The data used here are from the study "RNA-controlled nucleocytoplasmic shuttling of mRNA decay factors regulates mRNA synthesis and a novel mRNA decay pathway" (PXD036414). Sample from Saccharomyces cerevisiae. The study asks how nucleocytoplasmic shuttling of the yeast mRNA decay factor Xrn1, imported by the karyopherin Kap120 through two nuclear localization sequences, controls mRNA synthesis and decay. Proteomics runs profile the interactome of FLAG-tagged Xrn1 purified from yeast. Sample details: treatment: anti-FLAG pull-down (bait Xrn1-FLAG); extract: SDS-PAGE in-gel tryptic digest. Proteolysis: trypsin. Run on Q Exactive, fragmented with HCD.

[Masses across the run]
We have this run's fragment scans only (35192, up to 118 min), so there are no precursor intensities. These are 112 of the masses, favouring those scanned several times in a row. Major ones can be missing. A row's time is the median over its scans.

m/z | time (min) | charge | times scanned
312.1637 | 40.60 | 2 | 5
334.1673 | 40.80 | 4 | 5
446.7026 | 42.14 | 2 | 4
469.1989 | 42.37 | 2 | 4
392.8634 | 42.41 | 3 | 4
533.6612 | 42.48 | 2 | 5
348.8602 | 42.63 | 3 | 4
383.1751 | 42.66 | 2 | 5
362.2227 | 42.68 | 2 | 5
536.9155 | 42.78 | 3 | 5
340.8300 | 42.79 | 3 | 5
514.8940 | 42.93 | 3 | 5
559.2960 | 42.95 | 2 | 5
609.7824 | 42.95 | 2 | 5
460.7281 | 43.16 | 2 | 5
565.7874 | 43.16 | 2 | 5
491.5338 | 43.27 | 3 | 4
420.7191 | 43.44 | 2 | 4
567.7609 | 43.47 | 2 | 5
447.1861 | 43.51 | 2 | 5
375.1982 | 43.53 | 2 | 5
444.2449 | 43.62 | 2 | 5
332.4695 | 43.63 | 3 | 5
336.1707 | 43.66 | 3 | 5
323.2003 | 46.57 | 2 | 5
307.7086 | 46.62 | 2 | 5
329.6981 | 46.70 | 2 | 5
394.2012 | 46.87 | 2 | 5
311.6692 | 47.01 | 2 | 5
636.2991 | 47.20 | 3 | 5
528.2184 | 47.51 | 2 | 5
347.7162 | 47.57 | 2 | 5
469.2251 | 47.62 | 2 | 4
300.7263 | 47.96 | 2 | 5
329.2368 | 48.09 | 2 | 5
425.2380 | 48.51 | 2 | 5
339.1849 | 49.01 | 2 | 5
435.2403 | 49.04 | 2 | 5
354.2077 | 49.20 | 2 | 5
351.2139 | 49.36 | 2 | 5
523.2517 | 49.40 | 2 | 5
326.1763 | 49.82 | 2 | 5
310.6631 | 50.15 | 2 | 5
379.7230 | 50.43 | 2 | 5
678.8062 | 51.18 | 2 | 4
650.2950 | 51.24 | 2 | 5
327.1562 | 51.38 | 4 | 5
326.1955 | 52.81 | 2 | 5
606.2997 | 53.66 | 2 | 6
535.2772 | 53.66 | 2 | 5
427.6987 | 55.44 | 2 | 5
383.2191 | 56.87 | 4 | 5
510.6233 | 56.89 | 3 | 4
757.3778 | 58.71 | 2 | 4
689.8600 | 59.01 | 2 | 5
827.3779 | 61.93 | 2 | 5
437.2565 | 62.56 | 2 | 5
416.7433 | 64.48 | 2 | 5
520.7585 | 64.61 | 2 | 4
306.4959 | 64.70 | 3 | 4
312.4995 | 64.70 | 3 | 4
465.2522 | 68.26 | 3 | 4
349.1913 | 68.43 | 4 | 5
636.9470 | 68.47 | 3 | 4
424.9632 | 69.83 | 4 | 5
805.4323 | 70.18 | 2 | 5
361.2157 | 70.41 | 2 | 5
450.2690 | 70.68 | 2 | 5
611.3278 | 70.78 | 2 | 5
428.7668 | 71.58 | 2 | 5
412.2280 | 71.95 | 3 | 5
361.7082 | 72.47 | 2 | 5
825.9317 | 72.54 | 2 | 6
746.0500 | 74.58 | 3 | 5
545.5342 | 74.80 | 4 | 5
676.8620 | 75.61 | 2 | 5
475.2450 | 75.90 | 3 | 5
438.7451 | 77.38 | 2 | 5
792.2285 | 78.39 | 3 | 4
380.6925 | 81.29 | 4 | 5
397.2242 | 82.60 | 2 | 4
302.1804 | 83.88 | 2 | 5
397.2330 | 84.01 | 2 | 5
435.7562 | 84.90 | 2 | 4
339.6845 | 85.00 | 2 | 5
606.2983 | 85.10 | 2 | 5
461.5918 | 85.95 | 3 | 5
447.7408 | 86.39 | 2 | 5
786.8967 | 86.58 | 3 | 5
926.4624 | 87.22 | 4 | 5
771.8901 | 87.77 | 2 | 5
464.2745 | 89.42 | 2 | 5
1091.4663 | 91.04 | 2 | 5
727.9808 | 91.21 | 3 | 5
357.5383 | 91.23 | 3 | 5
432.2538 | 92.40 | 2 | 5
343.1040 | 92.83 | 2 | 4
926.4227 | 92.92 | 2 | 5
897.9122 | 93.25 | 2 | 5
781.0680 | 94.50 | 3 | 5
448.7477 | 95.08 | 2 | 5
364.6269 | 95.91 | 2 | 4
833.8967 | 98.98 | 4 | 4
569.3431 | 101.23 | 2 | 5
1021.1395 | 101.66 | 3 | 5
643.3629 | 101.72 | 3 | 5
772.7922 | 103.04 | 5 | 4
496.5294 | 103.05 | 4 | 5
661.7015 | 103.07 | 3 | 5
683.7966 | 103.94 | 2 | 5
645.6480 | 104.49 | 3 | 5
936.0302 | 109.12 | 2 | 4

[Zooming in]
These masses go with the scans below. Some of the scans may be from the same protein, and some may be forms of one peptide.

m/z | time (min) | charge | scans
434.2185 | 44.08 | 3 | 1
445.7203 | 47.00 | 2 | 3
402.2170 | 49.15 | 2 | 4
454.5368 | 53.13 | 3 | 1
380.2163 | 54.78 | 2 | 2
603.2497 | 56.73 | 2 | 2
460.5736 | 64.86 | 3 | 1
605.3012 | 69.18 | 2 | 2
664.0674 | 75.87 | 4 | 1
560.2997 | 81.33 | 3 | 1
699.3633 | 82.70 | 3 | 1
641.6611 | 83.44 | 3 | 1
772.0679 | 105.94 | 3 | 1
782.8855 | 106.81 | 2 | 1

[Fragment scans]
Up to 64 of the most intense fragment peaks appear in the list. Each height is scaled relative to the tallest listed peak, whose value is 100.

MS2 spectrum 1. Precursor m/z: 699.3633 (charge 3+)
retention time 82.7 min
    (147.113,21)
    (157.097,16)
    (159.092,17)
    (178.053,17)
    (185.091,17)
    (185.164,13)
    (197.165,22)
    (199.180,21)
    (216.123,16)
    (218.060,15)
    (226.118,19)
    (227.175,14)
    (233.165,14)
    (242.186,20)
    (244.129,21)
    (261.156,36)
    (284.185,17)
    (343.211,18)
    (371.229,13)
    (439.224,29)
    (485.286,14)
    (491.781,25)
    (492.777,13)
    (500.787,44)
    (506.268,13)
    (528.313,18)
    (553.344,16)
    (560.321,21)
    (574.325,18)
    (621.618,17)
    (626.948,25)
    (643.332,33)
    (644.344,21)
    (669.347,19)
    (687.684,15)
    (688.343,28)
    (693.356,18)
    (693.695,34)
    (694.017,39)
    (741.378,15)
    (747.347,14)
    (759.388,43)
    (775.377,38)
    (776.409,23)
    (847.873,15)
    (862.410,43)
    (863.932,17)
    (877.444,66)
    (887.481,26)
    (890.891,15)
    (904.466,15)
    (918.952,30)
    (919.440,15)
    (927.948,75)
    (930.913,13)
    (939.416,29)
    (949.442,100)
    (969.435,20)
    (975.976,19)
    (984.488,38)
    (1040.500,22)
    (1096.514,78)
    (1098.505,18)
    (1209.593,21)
Best match: KIESSVDKLFSSSC(cam)GPINK, 0.99
From: Nucleolar protein 12 (NOP12, Q08208)
Assignments:
    (147.113,21) y1
    (157.097,16) unassigned
    (159.092,17) unassigned
    (178.053,17) unassigned
    (185.091,17) unassigned
    (185.164,13) unassigned
    (197.165,22) unassigned
    (199.180,21) unassigned
    (216.123,16) unassigned
    (218.060,15) int(C(cam)G)
    (226.118,19) unassigned
    (227.175,14) unassigned
    (233.165,14) unassigned
    (242.186,20) b2
    (244.129,21) y2-NH3
    (261.156,36) y2
    (284.185,17) unassigned
    (343.211,18) unassigned
    (371.229,13) b3
    (439.224,29) unassigned
    (485.286,14) unassigned
    (491.781,25) b9-H2O 2+
    (492.777,13) unassigned
    (500.787,44) b9 2+
    (506.268,13) unassigned
    (528.313,18) y5
    (553.344,16) unassigned
    (560.321,21) unassigned
    (574.325,18) b10 2+
    (621.618,17) unassigned
    (626.948,25) unassigned
    (643.332,33) unassigned
    (644.344,21) unassigned
    (669.347,19) y12 2+
    (687.684,15) unassigned
    (688.343,28) y6
    (693.356,18) precursor-H2O 3+
    (693.695,34) precursor-H2O 3+ M+1
    (694.017,39) unassigned
    (741.378,15) b7-H2O
    (747.347,14) unassigned
    (759.388,43) b7
    (775.377,38) y7
    (776.409,23) unassigned
    (847.873,15) unassigned
    (862.410,43) y8
    (863.932,17) unassigned
    (877.444,66) unassigned
    (887.481,26) b8
    (890.891,15) unassigned
    (904.466,15) unassigned
    (918.952,30) unassigned
    (919.440,15) y17-NH3 2+
    (927.948,75) y17 2+
    (930.913,13) unassigned
    (939.416,29) unassigned
    (949.442,100) y9
    (969.435,20) unassigned
    (975.976,19) y18-NH3 2+
    (984.488,38) y18 2+
    (1040.500,22) unassigned
    (1096.514,78) y10
    (1098.505,18) unassigned
    (1209.593,21) y11

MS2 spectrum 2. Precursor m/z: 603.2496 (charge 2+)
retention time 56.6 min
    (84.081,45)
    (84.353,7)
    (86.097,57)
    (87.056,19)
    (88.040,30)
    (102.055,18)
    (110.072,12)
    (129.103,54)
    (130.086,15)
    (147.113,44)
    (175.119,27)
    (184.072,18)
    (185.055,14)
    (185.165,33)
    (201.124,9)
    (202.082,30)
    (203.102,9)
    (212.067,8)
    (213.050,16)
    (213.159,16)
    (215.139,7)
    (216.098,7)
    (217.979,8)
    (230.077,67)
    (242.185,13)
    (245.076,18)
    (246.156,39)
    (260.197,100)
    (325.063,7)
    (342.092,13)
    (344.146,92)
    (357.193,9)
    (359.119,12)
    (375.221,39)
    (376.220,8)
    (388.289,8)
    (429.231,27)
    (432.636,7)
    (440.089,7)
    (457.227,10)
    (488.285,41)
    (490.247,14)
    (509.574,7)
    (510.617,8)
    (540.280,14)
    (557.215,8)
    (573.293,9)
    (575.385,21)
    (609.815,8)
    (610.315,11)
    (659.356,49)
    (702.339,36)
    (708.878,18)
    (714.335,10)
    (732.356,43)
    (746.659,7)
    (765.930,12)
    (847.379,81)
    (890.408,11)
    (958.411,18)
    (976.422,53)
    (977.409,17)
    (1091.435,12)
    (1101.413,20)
Best match: NDEDEDLEAR, 0.99
From: Nucleolar protein 12 (NOP12, Q08208)
Assignments:
    (84.081,45) unassigned
    (84.353,7) unassigned
    (86.097,57) imm(L/I)
    (87.056,19) a1
    (88.040,30) imm(D)
    (102.055,18) imm(E)
    (110.072,12) unassigned
    (129.103,54) unassigned
    (130.086,15) unassigned
    (147.113,44) unassigned
    (175.119,27) y1
    (184.072,18) unassigned
    (185.055,14) unassigned
    (185.165,33) unassigned
    (201.124,9) unassigned
    (202.082,30) a2
    (203.102,9) unassigned
    (212.067,8) b2-H2O
    (213.050,16) b2-NH3
    (213.159,16) unassigned
    (215.139,7) unassigned
    (216.098,7) unassigned
    (217.979,8) unassigned
    (230.077,67) b2
    (242.185,13) unassigned
    (245.076,18) unassigned
    (246.156,39) y2
    (260.197,100) unassigned
    (325.063,7) unassigned
    (342.092,13) b3-NH3
    (344.146,92) unassigned
    (357.193,9) unassigned
    (359.119,12) b3
    (375.221,39) unassigned
    (376.220,8) unassigned
    (388.289,8) unassigned
    (429.231,27) unassigned
    (432.636,7) unassigned
    (440.089,7) unassigned
    (457.227,10) unassigned
    (488.285,41) y4
    (490.247,14) unassigned
    (509.574,7) unassigned
    (510.617,8) unassigned
    (540.280,14) unassigned
    (557.215,8) unassigned
    (573.293,9) unassigned
    (575.385,21) unassigned
    (609.815,8) unassigned
    (610.315,11) unassigned
    (659.356,49) unassigned
    (702.339,36) unassigned
    (708.878,18) unassigned
    (714.335,10) y6-H2O
    (732.356,43) y6
    (746.659,7) unassigned
    (765.930,12) unassigned
    (847.379,81) y7
    (890.408,11) unassigned
    (958.411,18) y8-H2O
    (976.422,53) y8
    (977.409,17) unassigned
    (1091.435,12) unassigned
    (1101.413,20) unassigned

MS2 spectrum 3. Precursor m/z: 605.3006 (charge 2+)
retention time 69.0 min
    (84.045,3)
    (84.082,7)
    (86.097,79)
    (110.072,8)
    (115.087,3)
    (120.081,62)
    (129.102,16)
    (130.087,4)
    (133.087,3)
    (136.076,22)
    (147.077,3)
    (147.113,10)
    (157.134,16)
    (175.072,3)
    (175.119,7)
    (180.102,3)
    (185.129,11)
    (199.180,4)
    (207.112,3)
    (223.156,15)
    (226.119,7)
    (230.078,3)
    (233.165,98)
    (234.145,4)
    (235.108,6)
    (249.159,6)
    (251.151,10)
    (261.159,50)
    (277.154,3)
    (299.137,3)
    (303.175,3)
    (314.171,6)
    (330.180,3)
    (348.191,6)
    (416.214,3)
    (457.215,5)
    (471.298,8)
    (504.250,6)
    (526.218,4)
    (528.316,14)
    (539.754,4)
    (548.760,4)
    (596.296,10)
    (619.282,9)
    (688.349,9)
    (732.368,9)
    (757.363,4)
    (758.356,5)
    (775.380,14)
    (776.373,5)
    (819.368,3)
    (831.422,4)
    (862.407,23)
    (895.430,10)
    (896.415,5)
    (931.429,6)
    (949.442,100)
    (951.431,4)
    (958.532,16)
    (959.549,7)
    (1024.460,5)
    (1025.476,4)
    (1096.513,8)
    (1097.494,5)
Against scan 1, this peptide measures about 886.48 Da lighter. Recurring here: that scan's y1, y5, y6, y7, y8 and y10.
Best match: LFSSSC(cam)GPINK, 0.99
From: Nucleolar protein 12 (NOP12, Q08208)
Assignments:
    (84.045,3) unassigned
    (84.082,7) imm(K-NH3)
    (86.097,79) imm(L/I)
    (110.072,8) unassigned
    (115.087,3) unassigned
    (120.081,62) imm(F)
    (129.102,16) y1-H2O
    (130.087,4) y1-NH3
    (133.087,3) unassigned
    (136.076,22) unassigned
    (147.077,3) int(SS-CO)
    (147.113,10) y1
    (157.134,16) unassigned
    (175.072,3) int(SS)
    (175.119,7) unassigned
    (180.102,3) unassigned
    (185.129,11) unassigned
    (199.180,4) unassigned
    (207.112,3) int(FS-CO)
    (223.156,15) unassigned
    (226.119,7) unassigned
    (230.078,3) unassigned
    (233.165,98) a2
    (234.145,4) unassigned
    (235.108,6) int(FS)
    (249.159,6) unassigned
    (251.151,10) unassigned
    (261.159,50) b2
    (277.154,3) unassigned
    (299.137,3) unassigned
    (303.175,3) unassigned
    (314.171,6) unassigned
    (330.180,3) b3-H2O
    (348.191,6) b3
    (416.214,3) unassigned
    (457.215,5) unassigned
    (471.298,8) y4
    (504.250,6) b5-H2O
    (526.218,4) unassigned
    (528.316,14) y5
    (539.754,4) y10-H2O 2+
    (548.760,4) y10 2+
    (596.296,10) precursor-H2O 2+
    (619.282,9) unassigned
    (688.349,9) y6
    (732.368,9) unassigned
    (757.363,4) y7-H2O
    (758.356,5) y7-NH3
    (775.380,14) y7
    (776.373,5) unassigned
    (819.368,3) unassigned
    (831.422,4) unassigned
    (862.407,23) y8
    (895.430,10) unassigned
    (896.415,5) unassigned
    (931.429,6) b9-H2O
    (949.442,100) b9
    (951.431,4) unassigned
    (958.532,16) unassigned
    (959.549,7) unassigned
    (1024.460,5) unassigned
    (1025.476,4) unassigned
    (1096.513,8) y10
    (1097.494,5) unassigned

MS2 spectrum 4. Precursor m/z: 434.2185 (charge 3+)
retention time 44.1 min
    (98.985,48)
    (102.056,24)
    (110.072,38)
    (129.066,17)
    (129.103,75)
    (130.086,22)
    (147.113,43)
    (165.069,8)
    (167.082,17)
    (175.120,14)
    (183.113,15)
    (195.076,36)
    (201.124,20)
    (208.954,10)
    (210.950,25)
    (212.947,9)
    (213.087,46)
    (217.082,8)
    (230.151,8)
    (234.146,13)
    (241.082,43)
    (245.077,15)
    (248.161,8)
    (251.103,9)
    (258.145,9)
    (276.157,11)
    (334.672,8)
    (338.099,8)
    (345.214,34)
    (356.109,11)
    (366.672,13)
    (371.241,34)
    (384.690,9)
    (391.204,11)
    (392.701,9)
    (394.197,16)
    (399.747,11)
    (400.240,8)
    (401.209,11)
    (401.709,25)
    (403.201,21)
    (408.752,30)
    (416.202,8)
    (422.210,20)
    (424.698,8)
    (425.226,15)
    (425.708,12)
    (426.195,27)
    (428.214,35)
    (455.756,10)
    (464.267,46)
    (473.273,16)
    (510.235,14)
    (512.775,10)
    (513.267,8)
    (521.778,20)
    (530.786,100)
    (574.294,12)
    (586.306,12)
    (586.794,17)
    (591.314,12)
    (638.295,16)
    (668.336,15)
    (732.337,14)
Best match: (pyro)-QEDENTKKPTK, 0.99
From: Nucleolar protein 12 (NOP12, Q08208)
Assignments:
    (98.985,48) unassigned
    (102.056,24) imm(E)
    (110.072,38) unassigned
    (129.066,17) unassigned
    (129.103,75) y1-H2O
    (130.086,22) y1-NH3
    (147.113,43) y1
    (165.069,8) unassigned
    (167.082,17) unassigned
    (175.120,14) unassigned
    (183.113,15) unassigned
    (195.076,36) unassigned
    (201.124,20) unassigned
    (208.954,10) unassigned
    (210.950,25) unassigned
    (212.947,9) unassigned
    (213.087,46) a2
    (217.082,8) unassigned
    (230.151,8) y2-H2O
    (234.146,13) unassigned
    (241.082,43) b2
    (245.077,15) unassigned
    (248.161,8) y2
    (251.103,9) unassigned
    (258.145,9) unassigned
    (276.157,11) unassigned
    (334.672,8) unassigned
    (338.099,8) b3-H2O
    (345.214,34) y3
    (356.109,11) b3
    (366.672,13) unassigned
    (371.241,34) unassigned
    (384.690,9) unassigned
    (391.204,11) unassigned
    (392.701,9) unassigned
    (394.197,16) unassigned
    (399.747,11) y7-H2O 2+
    (400.240,8) y7-NH3 2+
    (401.209,11) unassigned
    (401.709,25) unassigned
    (403.201,21) unassigned
    (408.752,30) y7 2+
    (416.202,8) unassigned
    (422.210,20) unassigned
    (424.698,8) unassigned
    (425.226,15) unassigned
    (425.708,12) unassigned
    (426.195,27) unassigned
    (428.214,35) precursor-H2O 3+
    (455.756,10) unassigned
    (464.267,46) y8-H2O 2+
    (473.273,16) y8 2+
    (510.235,14) unassigned
    (512.775,10) unassigned
    (513.267,8) unassigned
    (521.778,20) y9-H2O 2+
    (530.786,100) y9 2+
    (574.294,12) unassigned
    (586.306,12) y10-H2O 2+
    (586.794,17) y10-NH3 2+
    (591.314,12) unassigned
    (638.295,16) unassigned
    (668.336,15) unassigned
    (732.337,14) unassigned

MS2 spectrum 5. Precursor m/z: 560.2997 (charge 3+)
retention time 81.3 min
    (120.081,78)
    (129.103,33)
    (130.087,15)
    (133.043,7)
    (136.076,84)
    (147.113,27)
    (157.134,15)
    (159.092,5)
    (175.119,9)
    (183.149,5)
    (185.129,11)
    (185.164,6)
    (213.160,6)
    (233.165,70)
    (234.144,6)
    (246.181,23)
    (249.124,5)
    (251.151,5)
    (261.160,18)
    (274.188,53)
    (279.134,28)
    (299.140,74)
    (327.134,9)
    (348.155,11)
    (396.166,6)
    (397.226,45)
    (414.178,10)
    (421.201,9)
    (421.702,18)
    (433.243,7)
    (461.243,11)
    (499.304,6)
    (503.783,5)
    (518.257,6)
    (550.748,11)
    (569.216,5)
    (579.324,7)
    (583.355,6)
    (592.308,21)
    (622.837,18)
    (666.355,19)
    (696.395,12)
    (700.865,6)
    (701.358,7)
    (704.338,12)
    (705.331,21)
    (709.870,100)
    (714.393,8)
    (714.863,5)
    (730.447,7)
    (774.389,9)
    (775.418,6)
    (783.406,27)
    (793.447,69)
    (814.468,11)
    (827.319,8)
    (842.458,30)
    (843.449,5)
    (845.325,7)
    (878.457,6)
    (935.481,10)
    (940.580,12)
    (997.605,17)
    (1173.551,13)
Relative to scan 3, this peptide measures about 469.29 Da heavier. The peaks in common include that scan's b2 and y1. Moved by the same mass, divided by the ion's charge: scan 3's y4 to 940.580 (y8 here), y5 to 997.605 (y9 here), y10 2+ to 783.406 (y14 2+ here).
Best match: LFSSSC(cam)GPINKLEVK, 0.99
From: Nucleolar protein 12 (NOP12, Q08208)
Assignments:
    (120.081,78) imm(F)
    (129.103,33) y1-H2O
    (130.087,15) y1-NH3
    (133.043,7) imm(C(cam))
    (136.076,84) unassigned
    (147.113,27) y1
    (157.134,15) unassigned
    (159.092,5) unassigned
    (175.119,9) unassigned
    (183.149,5) unassigned
    (185.129,11) unassigned
    (185.164,6) unassigned
    (213.160,6) unassigned
    (233.165,70) a2
    (234.144,6) unassigned
    (246.181,23) y2
    (249.124,5) unassigned
    (251.151,5) unassigned
    (261.160,18) b2
    (274.188,53) unassigned
    (279.134,28) unassigned
    (299.140,74) unassigned
    (327.134,9) unassigned
    (348.155,11) unassigned
    (396.166,6) unassigned
    (397.226,45) unassigned
    (414.178,10) unassigned
    (421.201,9) unassigned
    (421.702,18) unassigned
    (433.243,7) unassigned
    (461.243,11) unassigned
    (499.304,6) y9 2+
    (503.783,5) unassigned
    (518.257,6) unassigned
    (550.748,11) unassigned
    (569.216,5) unassigned
    (579.324,7) y10 2+
    (583.355,6) unassigned
    (592.308,21) unassigned
    (622.837,18) y11 2+
    (666.355,19) y12 2+
    (696.395,12) unassigned
    (700.865,6) y13-H2O 2+
    (701.358,7) y13-NH3 2+
    (704.338,12) unassigned
    (705.331,21) unassigned
    (709.870,100) y13 2+
    (714.393,8) unassigned
    (714.863,5) unassigned
    (730.447,7) y6
    (774.389,9) unassigned
    (775.418,6) unassigned
    (783.406,27) y14 2+
    (793.447,69) unassigned
    (814.468,11) unassigned
    (827.319,8) unassigned
    (842.458,30) unassigned
    (843.449,5) unassigned
    (845.325,7) unassigned
    (878.457,6) unassigned
    (935.481,10) unassigned
    (940.580,12) y8
    (997.605,17) y9
    (1173.551,13) unassigned

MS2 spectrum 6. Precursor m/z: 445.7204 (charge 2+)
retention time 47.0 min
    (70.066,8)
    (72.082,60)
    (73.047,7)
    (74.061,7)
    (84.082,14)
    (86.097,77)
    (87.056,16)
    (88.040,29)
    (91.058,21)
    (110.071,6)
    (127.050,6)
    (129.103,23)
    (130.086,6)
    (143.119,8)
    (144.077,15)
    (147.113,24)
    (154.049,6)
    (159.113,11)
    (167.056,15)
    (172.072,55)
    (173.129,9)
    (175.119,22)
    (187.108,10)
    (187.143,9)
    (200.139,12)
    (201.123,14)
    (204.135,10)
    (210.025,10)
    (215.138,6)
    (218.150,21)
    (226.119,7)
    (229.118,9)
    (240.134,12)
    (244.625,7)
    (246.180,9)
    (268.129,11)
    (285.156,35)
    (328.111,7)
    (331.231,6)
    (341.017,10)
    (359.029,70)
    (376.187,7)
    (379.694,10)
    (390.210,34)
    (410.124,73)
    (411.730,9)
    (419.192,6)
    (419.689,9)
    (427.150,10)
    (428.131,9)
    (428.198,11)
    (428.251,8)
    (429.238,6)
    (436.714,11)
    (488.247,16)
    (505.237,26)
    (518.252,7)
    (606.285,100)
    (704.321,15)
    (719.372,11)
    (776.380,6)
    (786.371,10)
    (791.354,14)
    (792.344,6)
Best match: NGLTDSQR, 0.99
From: Nucleolar protein 12 (NOP12, Q08208)
Assignments:
    (70.066,8) unassigned
    (72.082,60) unassigned
    (73.047,7) unassigned
    (74.061,7) imm(T)
    (84.082,14) unassigned
    (86.097,77) imm(L/I)
    (87.056,16) a1
    (88.040,29) imm(D)
    (91.058,21) unassigned
    (110.071,6) unassigned
    (127.050,6) unassigned
    (129.103,23) unassigned
    (130.086,6) unassigned
    (143.119,8) unassigned
    (144.077,15) a2
    (147.113,24) unassigned
    (154.049,6) unassigned
    (159.113,11) unassigned
    (167.056,15) unassigned
    (172.072,55) b2
    (173.129,9) unassigned
    (175.119,22) y1
    (187.108,10) unassigned
    (187.143,9) unassigned
    (200.139,12) unassigned
    (201.123,14) unassigned
    (204.135,10) unassigned
    (210.025,10) unassigned
    (215.138,6) unassigned
    (218.150,21) unassigned
    (226.119,7) unassigned
    (229.118,9) unassigned
    (240.134,12) unassigned
    (244.625,7) unassigned
    (246.180,9) unassigned
    (268.129,11) b3-NH3
    (285.156,35) b3
    (328.111,7) unassigned
    (331.231,6) unassigned
    (341.017,10) unassigned
    (359.029,70) unassigned
    (376.187,7) unassigned
    (379.694,10) y7-H2O 2+
    (390.210,34) y3
    (410.124,73) unassigned
    (411.730,9) unassigned
    (419.192,6) unassigned
    (419.689,9) unassigned
    (427.150,10) unassigned
    (428.131,9) unassigned
    (428.198,11) unassigned
    (428.251,8) unassigned
    (429.238,6) unassigned
    (436.714,11) precursor-H2O 2+
    (488.247,16) unassigned
    (505.237,26) y4
    (518.252,7) unassigned
    (606.285,100) y5
    (704.321,15) unassigned
    (719.372,11) y6
    (776.380,6) unassigned
    (786.371,10) unassigned
    (791.354,14) unassigned
    (792.344,6) unassigned

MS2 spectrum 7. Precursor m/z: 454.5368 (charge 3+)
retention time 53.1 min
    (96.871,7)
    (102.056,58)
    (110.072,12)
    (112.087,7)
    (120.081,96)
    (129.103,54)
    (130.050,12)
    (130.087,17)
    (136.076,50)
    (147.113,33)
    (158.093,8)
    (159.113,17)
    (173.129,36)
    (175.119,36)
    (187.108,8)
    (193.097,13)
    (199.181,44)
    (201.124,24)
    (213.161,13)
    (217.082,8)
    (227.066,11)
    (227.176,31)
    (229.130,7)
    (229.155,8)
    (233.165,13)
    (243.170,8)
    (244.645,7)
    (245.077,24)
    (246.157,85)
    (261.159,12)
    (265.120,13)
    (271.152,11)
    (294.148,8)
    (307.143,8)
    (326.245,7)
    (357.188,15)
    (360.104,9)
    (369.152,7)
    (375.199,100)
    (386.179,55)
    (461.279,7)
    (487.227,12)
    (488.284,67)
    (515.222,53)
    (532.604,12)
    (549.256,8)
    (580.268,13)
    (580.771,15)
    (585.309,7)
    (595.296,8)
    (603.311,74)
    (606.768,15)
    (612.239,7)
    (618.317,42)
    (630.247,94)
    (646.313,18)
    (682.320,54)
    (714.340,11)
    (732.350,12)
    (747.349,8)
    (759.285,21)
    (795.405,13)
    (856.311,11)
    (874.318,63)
Compared with scan 2, the neutral mass is about 156.10 Da heavier. The peaks in common include scan 2's y1, y2, y4 and y6. Shifted by that mass: that scan's b2 to 386.179 (b3 here), b3 to 515.222 (b4 here).
Best match: RNDEDEDLEAR, 0.99
From: Nucleolar protein 12 (NOP12, Q08208)
Assignments:
    (96.871,7) unassigned
    (102.056,58) imm(E)
    (110.072,12) unassigned
    (112.087,7) imm(R-NH3)
    (120.081,96) unassigned
    (129.103,54) unassigned
    (130.050,12) unassigned
    (130.087,17) unassigned
    (136.076,50) unassigned
    (147.113,33) unassigned
    (158.093,8) y1-NH3
    (159.113,17) unassigned
    (173.129,36) unassigned
    (175.119,36) y1
    (187.108,8) unassigned
    (193.097,13) unassigned
    (199.181,44) unassigned
    (201.124,24) unassigned
    (213.161,13) unassigned
    (217.082,8) int(DE-CO)
    (227.066,11) int(DE-H2O)
    (227.176,31) unassigned
    (229.130,7) y2-NH3
    (229.155,8) unassigned
    (233.165,13) unassigned
    (243.170,8) unassigned
    (244.645,7) y4 2+
    (245.077,24) int(DE)
    (246.157,85) y2
    (261.159,12) unassigned
    (265.120,13) unassigned
    (271.152,11) b2
    (294.148,8) unassigned
    (307.143,8) unassigned
    (326.245,7) unassigned
    (357.188,15) y3-H2O
    (360.104,9) int(DED)
    (369.152,7) b3-NH3
    (375.199,100) y3
    (386.179,55) b3
    (461.279,7) unassigned
    (487.227,12) a4
    (488.284,67) y4
    (515.222,53) b4
    (532.604,12) unassigned
    (549.256,8) unassigned
    (580.268,13) unassigned
    (580.771,15) unassigned
    (585.309,7) unassigned
    (595.296,8) unassigned
    (603.311,74) y5
    (606.768,15) unassigned
    (612.239,7) b5-H2O
    (618.317,42) unassigned
    (630.247,94) b5
    (646.313,18) unassigned
    (682.320,54) unassigned
    (714.340,11) y6-H2O
    (732.350,12) y6
    (747.349,8) unassigned
    (759.285,21) b6
    (795.405,13) unassigned
    (856.311,11) b7-H2O
    (874.318,63) b7

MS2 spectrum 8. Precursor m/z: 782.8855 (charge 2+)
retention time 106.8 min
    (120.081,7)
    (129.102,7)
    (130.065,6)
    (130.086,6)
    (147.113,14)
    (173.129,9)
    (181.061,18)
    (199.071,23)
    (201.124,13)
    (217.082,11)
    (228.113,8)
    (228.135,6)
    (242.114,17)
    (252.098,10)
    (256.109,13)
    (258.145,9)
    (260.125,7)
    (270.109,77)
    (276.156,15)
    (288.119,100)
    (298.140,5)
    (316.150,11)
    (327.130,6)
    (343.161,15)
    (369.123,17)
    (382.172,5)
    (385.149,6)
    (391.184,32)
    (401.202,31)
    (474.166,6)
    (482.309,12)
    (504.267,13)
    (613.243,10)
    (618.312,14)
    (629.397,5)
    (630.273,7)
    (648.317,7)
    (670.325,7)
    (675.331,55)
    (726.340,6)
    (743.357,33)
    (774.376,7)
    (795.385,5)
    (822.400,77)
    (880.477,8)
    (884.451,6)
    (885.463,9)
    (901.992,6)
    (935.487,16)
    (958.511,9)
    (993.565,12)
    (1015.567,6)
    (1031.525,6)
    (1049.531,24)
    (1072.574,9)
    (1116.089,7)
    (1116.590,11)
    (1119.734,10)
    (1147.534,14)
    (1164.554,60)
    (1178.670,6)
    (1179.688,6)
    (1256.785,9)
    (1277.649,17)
Best match: (ac)-SSAIDNLFGNIDEK, 0.90
From: Nucleolar protein 12 (NOP12, Q08208)
Assignments:
    (120.081,7) imm(F)
    (129.102,7) y1-H2O
    (130.065,6) unassigned
    (130.086,6) y1-NH3
    (147.113,14) y1
    (173.129,9) unassigned
    (181.061,18) unassigned
    (199.071,23) b2-H2O
    (201.124,13) unassigned
    (217.082,11) b2
    (228.113,8) unassigned
    (228.135,6) int(NL)
    (242.114,17) unassigned
    (252.098,10) unassigned
    (256.109,13) unassigned
    (258.145,9) y2-H2O
    (260.125,7) a3
    (270.109,77) b3-H2O
    (276.156,15) y2
    (288.119,100) b3
    (298.140,5) unassigned
    (316.150,11) unassigned
    (327.130,6) unassigned
    (343.161,15) int(IDN)
    (369.123,17) unassigned
    (382.172,5) unassigned
    (385.149,6) unassigned
    (391.184,32) y3
    (401.202,31) b4
    (474.166,6) unassigned
    (482.309,12) unassigned
    (504.267,13) y4
    (613.243,10) b6-NH3
    (618.312,14) y5
    (629.397,5) unassigned
    (630.273,7) b6
    (648.317,7) unassigned
    (670.325,7) unassigned
    (675.331,55) y6
    (726.340,6) unassigned
    (743.357,33) b7
    (774.376,7) unassigned
    (795.385,5) unassigned
    (822.400,77) y7
    (880.477,8) unassigned
    (884.451,6) unassigned
    (885.463,9) unassigned
    (901.992,6) unassigned
    (935.487,16) y8
    (958.511,9) unassigned
    (993.565,12) unassigned
    (1015.567,6) unassigned
    (1031.525,6) y9-H2O
    (1049.531,24) y9
    (1072.574,9) unassigned
    (1116.089,7) unassigned
    (1116.590,11) unassigned
    (1119.734,10) unassigned
    (1147.534,14) y10-NH3
    (1164.554,60) y10
    (1178.670,6) unassigned
    (1179.688,6) unassigned
    (1256.785,9) unassigned
    (1277.649,17) y11

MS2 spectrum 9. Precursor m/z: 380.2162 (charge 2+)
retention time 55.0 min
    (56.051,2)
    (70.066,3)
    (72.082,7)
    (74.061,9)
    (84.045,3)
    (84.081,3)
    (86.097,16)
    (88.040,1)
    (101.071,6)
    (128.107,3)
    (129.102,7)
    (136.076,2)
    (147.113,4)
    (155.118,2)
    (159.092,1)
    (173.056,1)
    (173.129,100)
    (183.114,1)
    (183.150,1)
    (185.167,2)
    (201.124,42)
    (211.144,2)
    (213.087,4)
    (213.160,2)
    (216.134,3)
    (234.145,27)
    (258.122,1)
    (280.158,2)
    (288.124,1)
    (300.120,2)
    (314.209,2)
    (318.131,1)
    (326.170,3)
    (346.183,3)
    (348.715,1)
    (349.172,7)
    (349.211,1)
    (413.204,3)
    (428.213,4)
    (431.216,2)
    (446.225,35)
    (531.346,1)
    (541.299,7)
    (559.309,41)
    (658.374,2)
Best match: TVLPDSK, 0.99
From: Nucleolar protein 12 (NOP12, Q08208)
Assignments:
    (56.051,2) unassigned
    (70.066,3) imm(P)
    (72.082,7) imm(V)
    (74.061,9) a1
    (84.045,3) unassigned
    (84.081,3) imm(K-NH3)
    (86.097,16) imm(L/I)
    (88.040,1) imm(D)
    (101.071,6) unassigned
    (128.107,3) unassigned
    (129.102,7) y1-H2O
    (136.076,2) unassigned
    (147.113,4) y1
    (155.118,2) unassigned
    (159.092,1) unassigned
    (173.056,1) unassigned
    (173.129,100) a2
    (183.114,1) b2-H2O
    (183.150,1) int(LP-CO)
    (185.167,2) int(VL-CO)
    (201.124,42) b2
    (211.144,2) int(LP)
    (213.087,4) int(PD)
    (213.160,2) int(VL)
    (216.134,3) y2-H2O
    (234.145,27) y2
    (258.122,1) unassigned
    (280.158,2) y5 2+
    (288.124,1) unassigned
    (300.120,2) int(PDS)
    (314.209,2) b3
    (318.131,1) unassigned
    (326.170,3) int(LPD)
    (346.183,3) unassigned
    (348.715,1) unassigned
    (349.172,7) y3
    (349.211,1) unassigned
    (413.204,3) int(LPDS)
    (428.213,4) y4-H2O
    (431.216,2) unassigned
    (446.225,35) y4
    (531.346,1) unassigned
    (541.299,7) y5-H2O
    (559.309,41) y5
    (658.374,2) y6

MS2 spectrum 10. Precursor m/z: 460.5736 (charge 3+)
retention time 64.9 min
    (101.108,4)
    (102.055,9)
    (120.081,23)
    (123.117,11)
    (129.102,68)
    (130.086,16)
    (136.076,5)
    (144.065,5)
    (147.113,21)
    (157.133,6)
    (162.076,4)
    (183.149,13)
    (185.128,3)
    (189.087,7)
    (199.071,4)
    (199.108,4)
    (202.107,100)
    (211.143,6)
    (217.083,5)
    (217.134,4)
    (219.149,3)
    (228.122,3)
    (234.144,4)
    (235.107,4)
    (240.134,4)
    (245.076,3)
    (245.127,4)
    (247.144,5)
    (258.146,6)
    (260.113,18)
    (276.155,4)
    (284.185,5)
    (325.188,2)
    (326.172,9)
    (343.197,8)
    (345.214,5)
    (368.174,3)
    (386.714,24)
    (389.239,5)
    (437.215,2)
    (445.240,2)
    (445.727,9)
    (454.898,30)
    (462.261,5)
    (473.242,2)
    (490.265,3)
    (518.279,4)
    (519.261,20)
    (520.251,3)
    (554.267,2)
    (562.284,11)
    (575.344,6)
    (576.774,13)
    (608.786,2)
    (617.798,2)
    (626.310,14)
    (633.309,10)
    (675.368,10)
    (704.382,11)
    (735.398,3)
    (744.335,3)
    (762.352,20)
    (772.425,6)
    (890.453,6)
Best match: KVDFKEDELEK, 0.99
From: Nucleolar protein 12 (NOP12, Q08208)
Assignments:
    (101.108,4) a1
    (102.055,9) imm(E)
    (120.081,23) imm(F)
    (123.117,11) unassigned
    (129.102,68) y1-H2O
    (130.086,16) y1-NH3
    (136.076,5) unassigned
    (144.065,5) unassigned
    (147.113,21) y1
    (157.133,6) unassigned
    (162.076,4) unassigned
    (183.149,13) unassigned
    (185.128,3) unassigned
    (189.087,7) unassigned
    (199.071,4) unassigned
    (199.108,4) unassigned
    (202.107,100) unassigned
    (211.143,6) b2-NH3
    (217.083,5) unassigned
    (217.134,4) unassigned
    (219.149,3) unassigned
    (228.122,3) unassigned
    (234.144,4) unassigned
    (235.107,4) unassigned
    (240.134,4) unassigned
    (245.076,3) unassigned
    (245.127,4) unassigned
    (247.144,5) unassigned
    (258.146,6) y2-H2O
    (260.113,18) unassigned
    (276.155,4) y2
    (284.185,5) unassigned
    (325.188,2) b3-H2O
    (326.172,9) b3-NH3
    (343.197,8) b3
    (345.214,5) unassigned
    (368.174,3) unassigned
    (386.714,24) unassigned
    (389.239,5) y3
    (437.215,2) y7-NH3 2+
    (445.240,2) unassigned
    (445.727,9) y7 2+
    (454.898,30) precursor-NH3 3+
    (462.261,5) unassigned
    (473.242,2) b4-NH3
    (490.265,3) b4
    (518.279,4) y4
    (519.261,20) y8 2+
    (520.251,3) unassigned
    (554.267,2) unassigned
    (562.284,11) unassigned
    (575.344,6) unassigned
    (576.774,13) y9 2+
    (608.786,2) b10-NH3 2+
    (617.798,2) y10-NH3 2+
    (626.310,14) y10 2+
    (633.309,10) y5
    (675.368,10) unassigned
    (704.382,11) unassigned
    (735.398,3) unassigned
    (744.335,3) y6-H2O
    (762.352,20) y6
    (772.425,6) unassigned
    (890.453,6) y7

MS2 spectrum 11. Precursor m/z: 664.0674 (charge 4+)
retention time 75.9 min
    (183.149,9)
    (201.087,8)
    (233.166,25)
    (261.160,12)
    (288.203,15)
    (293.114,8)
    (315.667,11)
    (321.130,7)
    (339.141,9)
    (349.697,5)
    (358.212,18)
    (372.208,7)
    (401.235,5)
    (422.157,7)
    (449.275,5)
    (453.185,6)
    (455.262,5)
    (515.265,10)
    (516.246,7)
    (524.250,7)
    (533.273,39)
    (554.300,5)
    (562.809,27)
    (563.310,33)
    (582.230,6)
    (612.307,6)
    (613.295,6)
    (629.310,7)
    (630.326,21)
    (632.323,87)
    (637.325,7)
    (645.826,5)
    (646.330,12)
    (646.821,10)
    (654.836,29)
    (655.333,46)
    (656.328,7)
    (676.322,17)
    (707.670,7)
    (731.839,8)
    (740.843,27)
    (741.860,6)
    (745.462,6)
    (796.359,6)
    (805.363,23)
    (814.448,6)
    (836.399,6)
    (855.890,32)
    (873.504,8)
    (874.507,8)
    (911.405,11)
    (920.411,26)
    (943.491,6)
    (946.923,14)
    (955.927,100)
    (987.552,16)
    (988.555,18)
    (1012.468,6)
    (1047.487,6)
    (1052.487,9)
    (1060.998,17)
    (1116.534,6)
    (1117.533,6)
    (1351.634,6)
Best match: LFGTNPIAETEESGNEKEEESSKK, 0.90
From: Nucleolar protein 12 (NOP12, Q08208)
Assignments:
    (183.149,9) unassigned
    (201.087,8) int(AE)
    (233.166,25) a2
    (261.160,12) b2
    (288.203,15) unassigned
    (293.114,8) unassigned
    (315.667,11) unassigned
    (321.130,7) unassigned
    (339.141,9) unassigned
    (349.697,5) unassigned
    (358.212,18) unassigned
    (372.208,7) unassigned
    (401.235,5) unassigned
    (422.157,7) unassigned
    (449.275,5) y4
    (453.185,6) unassigned
    (455.262,5) unassigned
    (515.265,10) b5-H2O
    (516.246,7) b5-NH3
    (524.250,7) unassigned
    (533.273,39) b5
    (554.300,5) unassigned
    (562.809,27) unassigned
    (563.310,33) unassigned
    (582.230,6) unassigned
    (612.307,6) unassigned
    (613.295,6) b6-NH3
    (629.310,7) unassigned
    (630.326,21) b6
    (632.323,87) unassigned
    (637.325,7) unassigned
    (645.826,5) unassigned
    (646.330,12) unassigned
    (646.821,10) unassigned
    (654.836,29) unassigned
    (655.333,46) unassigned
    (656.328,7) unassigned
    (676.322,17) y12 2+
    (707.670,7) y19 3+
    (731.839,8) y13-H2O 2+
    (740.843,27) y13 2+
    (741.860,6) unassigned
    (745.462,6) unassigned
    (796.359,6) y14-H2O 2+
    (805.363,23) y14 2+
    (814.448,6) b8
    (836.399,6) y7
    (855.890,32) y15 2+
    (873.504,8) unassigned
    (874.507,8) unassigned
    (911.405,11) y16-H2O 2+
    (920.411,26) y16 2+
    (943.491,6) b9
    (946.923,14) y17-H2O 2+
    (955.927,100) y17 2+
    (987.552,16) unassigned
    (988.555,18) unassigned
    (1012.468,6) y18 2+
    (1047.487,6) unassigned
    (1052.487,9) y19-NH3 2+
    (1060.998,17) y19 2+
    (1116.534,6) unassigned
    (1117.533,6) unassigned
    (1351.634,6) y12

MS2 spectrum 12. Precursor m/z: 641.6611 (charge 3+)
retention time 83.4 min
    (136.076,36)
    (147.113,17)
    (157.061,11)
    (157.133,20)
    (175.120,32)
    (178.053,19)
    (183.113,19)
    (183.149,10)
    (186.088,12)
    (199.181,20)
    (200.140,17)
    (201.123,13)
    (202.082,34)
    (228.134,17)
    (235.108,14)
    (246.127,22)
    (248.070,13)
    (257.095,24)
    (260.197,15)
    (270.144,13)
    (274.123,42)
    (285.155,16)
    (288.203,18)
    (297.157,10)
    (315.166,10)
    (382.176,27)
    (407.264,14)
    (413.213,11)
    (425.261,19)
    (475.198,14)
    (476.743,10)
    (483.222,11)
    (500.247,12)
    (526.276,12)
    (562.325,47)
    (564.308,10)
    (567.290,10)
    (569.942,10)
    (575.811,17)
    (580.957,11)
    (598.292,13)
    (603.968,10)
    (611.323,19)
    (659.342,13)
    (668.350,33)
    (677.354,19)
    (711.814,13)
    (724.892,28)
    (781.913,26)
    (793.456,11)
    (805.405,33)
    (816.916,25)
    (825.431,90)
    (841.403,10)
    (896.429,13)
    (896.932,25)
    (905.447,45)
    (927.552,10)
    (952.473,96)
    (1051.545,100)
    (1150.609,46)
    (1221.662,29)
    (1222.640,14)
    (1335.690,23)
Best match: IC(cam)SNLNAVVFQDHHLR, 0.99
From: Nucleolar protein 12 (NOP12, Q08208)
Assignments:
    (136.076,36) unassigned
    (147.113,17) unassigned
    (157.061,11) unassigned
    (157.133,20) unassigned
    (175.120,32) y1
    (178.053,19) unassigned
    (183.113,19) unassigned
    (183.149,10) unassigned
    (186.088,12) int(NA)
    (199.181,20) unassigned
    (200.140,17) int(NL-CO)
    (201.123,13) unassigned
    (202.082,34) int(SN)
    (228.134,17) int(NL)
    (235.108,14) unassigned
    (246.127,22) a2
    (248.070,13) int(C(cam)S)
    (257.095,24) unassigned
    (260.197,15) unassigned
    (270.144,13) unassigned
    (274.123,42) b2
    (285.155,16) int(NAV)
    (288.203,18) y2
    (297.157,10) int(SNL-H2O)
    (315.166,10) int(SNL)
    (382.176,27) unassigned
    (407.264,14) unassigned
    (413.213,11) int(NLNA)
    (425.261,19) y3
    (475.198,14) b4
    (476.743,10) y7 2+
    (483.222,11) unassigned
    (500.247,12) unassigned
    (526.276,12) y8 2+
    (562.325,47) y4
    (564.308,10) unassigned
    (567.290,10) y9-NH3 2+
    (569.942,10) unassigned
    (575.811,17) y9 2+
    (580.957,11) unassigned
    (598.292,13) unassigned
    (603.968,10) y15 3+
    (611.323,19) y10 2+
    (659.342,13) y5-H2O
    (668.350,33) y11 2+
    (677.354,19) y5
    (711.814,13) unassigned
    (724.892,28) y12 2+
    (781.913,26) y13 2+
    (793.456,11) unassigned
    (805.405,33) y6
    (816.916,25) y14-NH3 2+
    (825.431,90) y14 2+
    (841.403,10) unassigned
    (896.429,13) y15-H2O 2+
    (896.932,25) y15-NH3 2+
    (905.447,45) y15 2+
    (927.552,10) unassigned
    (952.473,96) y7
    (1051.545,100) y8
    (1150.609,46) y9
    (1221.662,29) y10
    (1222.640,14) unassigned
    (1335.690,23) y11

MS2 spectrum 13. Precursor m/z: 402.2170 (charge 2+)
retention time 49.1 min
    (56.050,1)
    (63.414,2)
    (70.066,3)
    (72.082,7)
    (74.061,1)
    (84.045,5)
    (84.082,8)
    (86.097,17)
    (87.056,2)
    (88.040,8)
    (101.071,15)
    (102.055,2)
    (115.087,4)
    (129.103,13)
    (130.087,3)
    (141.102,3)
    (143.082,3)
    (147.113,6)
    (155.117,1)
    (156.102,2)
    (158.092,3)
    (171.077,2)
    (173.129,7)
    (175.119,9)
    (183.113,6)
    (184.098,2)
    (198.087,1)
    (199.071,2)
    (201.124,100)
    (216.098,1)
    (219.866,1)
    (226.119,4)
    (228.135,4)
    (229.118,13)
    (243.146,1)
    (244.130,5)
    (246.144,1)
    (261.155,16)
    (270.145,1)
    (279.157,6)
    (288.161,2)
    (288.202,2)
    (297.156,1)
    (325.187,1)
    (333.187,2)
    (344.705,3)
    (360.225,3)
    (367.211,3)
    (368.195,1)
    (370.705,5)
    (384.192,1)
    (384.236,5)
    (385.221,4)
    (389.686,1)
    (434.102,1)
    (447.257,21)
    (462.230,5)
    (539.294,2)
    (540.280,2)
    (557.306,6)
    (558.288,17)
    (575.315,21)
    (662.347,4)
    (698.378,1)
Best match: DLQSVNK, 0.99
From: Nucleolar protein 12 (NOP12, Q08208)
Assignments:
    (56.050,1) unassigned
    (63.414,2) unassigned
    (70.066,3) unassigned
    (72.082,7) imm(V)
    (74.061,1) unassigned
    (84.045,5) imm(Q-NH3)
    (84.082,8) imm(K-NH3)
    (86.097,17) imm(L/I)
    (87.056,2) imm(N)
    (88.040,8) a1
    (101.071,15) imm(Q)
    (102.055,2) unassigned
    (115.087,4) unassigned
    (129.103,13) y1-H2O
    (130.087,3) y1-NH3
    (141.102,3) unassigned
    (143.082,3) unassigned
    (147.113,6) y1
    (155.117,1) unassigned
    (156.102,2) unassigned
    (158.092,3) unassigned
    (171.077,2) unassigned
    (173.129,7) unassigned
    (175.119,9) unassigned
    (183.113,6) unassigned
    (184.098,2) unassigned
    (198.087,1) int(QS-H2O)
    (199.071,2) unassigned
    (201.124,100) a2
    (216.098,1) int(QS)
    (219.866,1) unassigned
    (226.119,4) unassigned
    (228.135,4) unassigned
    (229.118,13) b2
    (243.146,1) y2-H2O
    (244.130,5) y2-NH3
    (246.144,1) unassigned
    (261.155,16) y2
    (270.145,1) unassigned
    (279.157,6) y5-H2O 2+
    (288.161,2) y5 2+
    (288.202,2) unassigned
    (297.156,1) unassigned
    (325.187,1) unassigned
    (333.187,2) unassigned
    (344.705,3) y6 2+
    (360.225,3) y3
    (367.211,3) unassigned
    (368.195,1) unassigned
    (370.705,5) unassigned
    (384.192,1) unassigned
    (384.236,5) unassigned
    (385.221,4) unassigned
    (389.686,1) unassigned
    (434.102,1) unassigned
    (447.257,21) y4
    (462.230,5) unassigned
    (539.294,2) unassigned
    (540.280,2) unassigned
    (557.306,6) y5-H2O
    (558.288,17) y5-NH3
    (575.315,21) y5
    (662.347,4) unassigned
    (698.378,1) unassigned

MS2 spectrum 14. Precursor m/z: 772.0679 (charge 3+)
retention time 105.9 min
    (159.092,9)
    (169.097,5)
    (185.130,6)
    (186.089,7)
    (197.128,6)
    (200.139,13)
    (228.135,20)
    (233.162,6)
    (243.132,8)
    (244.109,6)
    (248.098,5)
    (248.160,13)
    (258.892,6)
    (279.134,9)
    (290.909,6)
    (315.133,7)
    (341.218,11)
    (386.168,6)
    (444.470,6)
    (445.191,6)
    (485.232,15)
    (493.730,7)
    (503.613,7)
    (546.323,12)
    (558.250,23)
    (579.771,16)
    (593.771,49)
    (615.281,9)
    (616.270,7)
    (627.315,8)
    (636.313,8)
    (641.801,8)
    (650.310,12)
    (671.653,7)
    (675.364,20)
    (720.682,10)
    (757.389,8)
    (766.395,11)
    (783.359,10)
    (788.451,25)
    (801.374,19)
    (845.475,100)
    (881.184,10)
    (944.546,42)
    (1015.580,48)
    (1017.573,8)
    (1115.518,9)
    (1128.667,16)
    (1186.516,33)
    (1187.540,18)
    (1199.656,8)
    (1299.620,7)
Best match: GFC(cam)HLSVGQEAIAVGIENAITK, 0.99
From: Pyruvate dehydrogenase E1 component subunit alpha, mitochondrial (PDA1, P16387)
Assignments:
    (159.092,9) unassigned
    (169.097,5) unassigned
    (185.130,6) int(AI)
    (186.089,7) int(GQ)
    (197.128,6) unassigned
    (200.139,13) unassigned
    (228.135,20) int(AVG)
    (233.162,6) unassigned
    (243.132,8) int(IE)
    (244.109,6) unassigned
    (248.098,5) unassigned
    (248.160,13) y2
    (258.892,6) unassigned
    (279.134,9) unassigned
    (290.909,6) unassigned
    (315.133,7) int(GQE)
    (341.218,11) int(IAVG)
    (386.168,6) int(GQEA)
    (444.470,6) unassigned
    (445.191,6) unassigned
    (485.232,15) unassigned
    (493.730,7) b9 2+
    (503.613,7) unassigned
    (546.323,12) y5
    (558.250,23) b10 2+
    (579.771,16) unassigned
    (593.771,49) b11 2+
    (615.281,9) b5
    (616.270,7) unassigned
    (627.315,8) unassigned
    (636.313,8) unassigned
    (641.801,8) b12-NH3 2+
    (650.310,12) b12 2+
    (671.653,7) unassigned
    (675.364,20) y6
    (720.682,10) unassigned
    (757.389,8) unassigned
    (766.395,11) precursor-NH3 3+
    (783.359,10) b7-H2O
    (788.451,25) y7
    (801.374,19) b7
    (845.475,100) y8
    (881.184,10) unassigned
    (944.546,42) y9
    (1015.580,48) y10
    (1017.573,8) unassigned
    (1115.518,9) unassigned
    (1128.667,16) y11
    (1186.516,33) b11
    (1187.540,18) unassigned
    (1199.656,8) unassigned
    (1299.620,7) b12

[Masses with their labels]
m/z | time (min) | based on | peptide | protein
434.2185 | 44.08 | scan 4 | (pyro)-QEDENTKKPTK | NOP12
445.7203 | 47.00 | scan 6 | NGLTDSQR | NOP12
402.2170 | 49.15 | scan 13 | DLQSVNK | NOP12
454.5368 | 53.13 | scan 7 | RNDEDEDLEAR | NOP12
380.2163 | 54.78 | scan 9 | TVLPDSK | NOP12
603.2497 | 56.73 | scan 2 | NDEDEDLEAR | NOP12
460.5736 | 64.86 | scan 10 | KVDFKEDELEK | NOP12
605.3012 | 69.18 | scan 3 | LFSSSC(cam)GPINK | NOP12
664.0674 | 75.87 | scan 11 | LFGTNPIAETEESGNEKEEESSKK | NOP12
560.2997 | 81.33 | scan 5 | LFSSSC(cam)GPINKLEVK | NOP12
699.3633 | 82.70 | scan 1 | KIESSVDKLFSSSC(cam)GPINK | NOP12
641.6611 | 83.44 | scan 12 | IC(cam)SNLNAVVFQDHHLR | NOP12
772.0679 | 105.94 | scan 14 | GFC(cam)HLSVGQEAIAVGIENAITK | PDA1
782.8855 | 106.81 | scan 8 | (ac)-SSAIDNLFGNIDEK | NOP12

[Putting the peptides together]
- Scans 1, 2, 3, 4, 5, 6, 7, 8, 9, 10, 11, 12 and 13: 13 peptides of Nucleolar protein 12 (NOP12, Q08208). These scans cover residues 2-38, 43-49, 90-100, 135-145, 172-195, 250-265, 329-335, 349-359 and 385-392 of its 459 residues.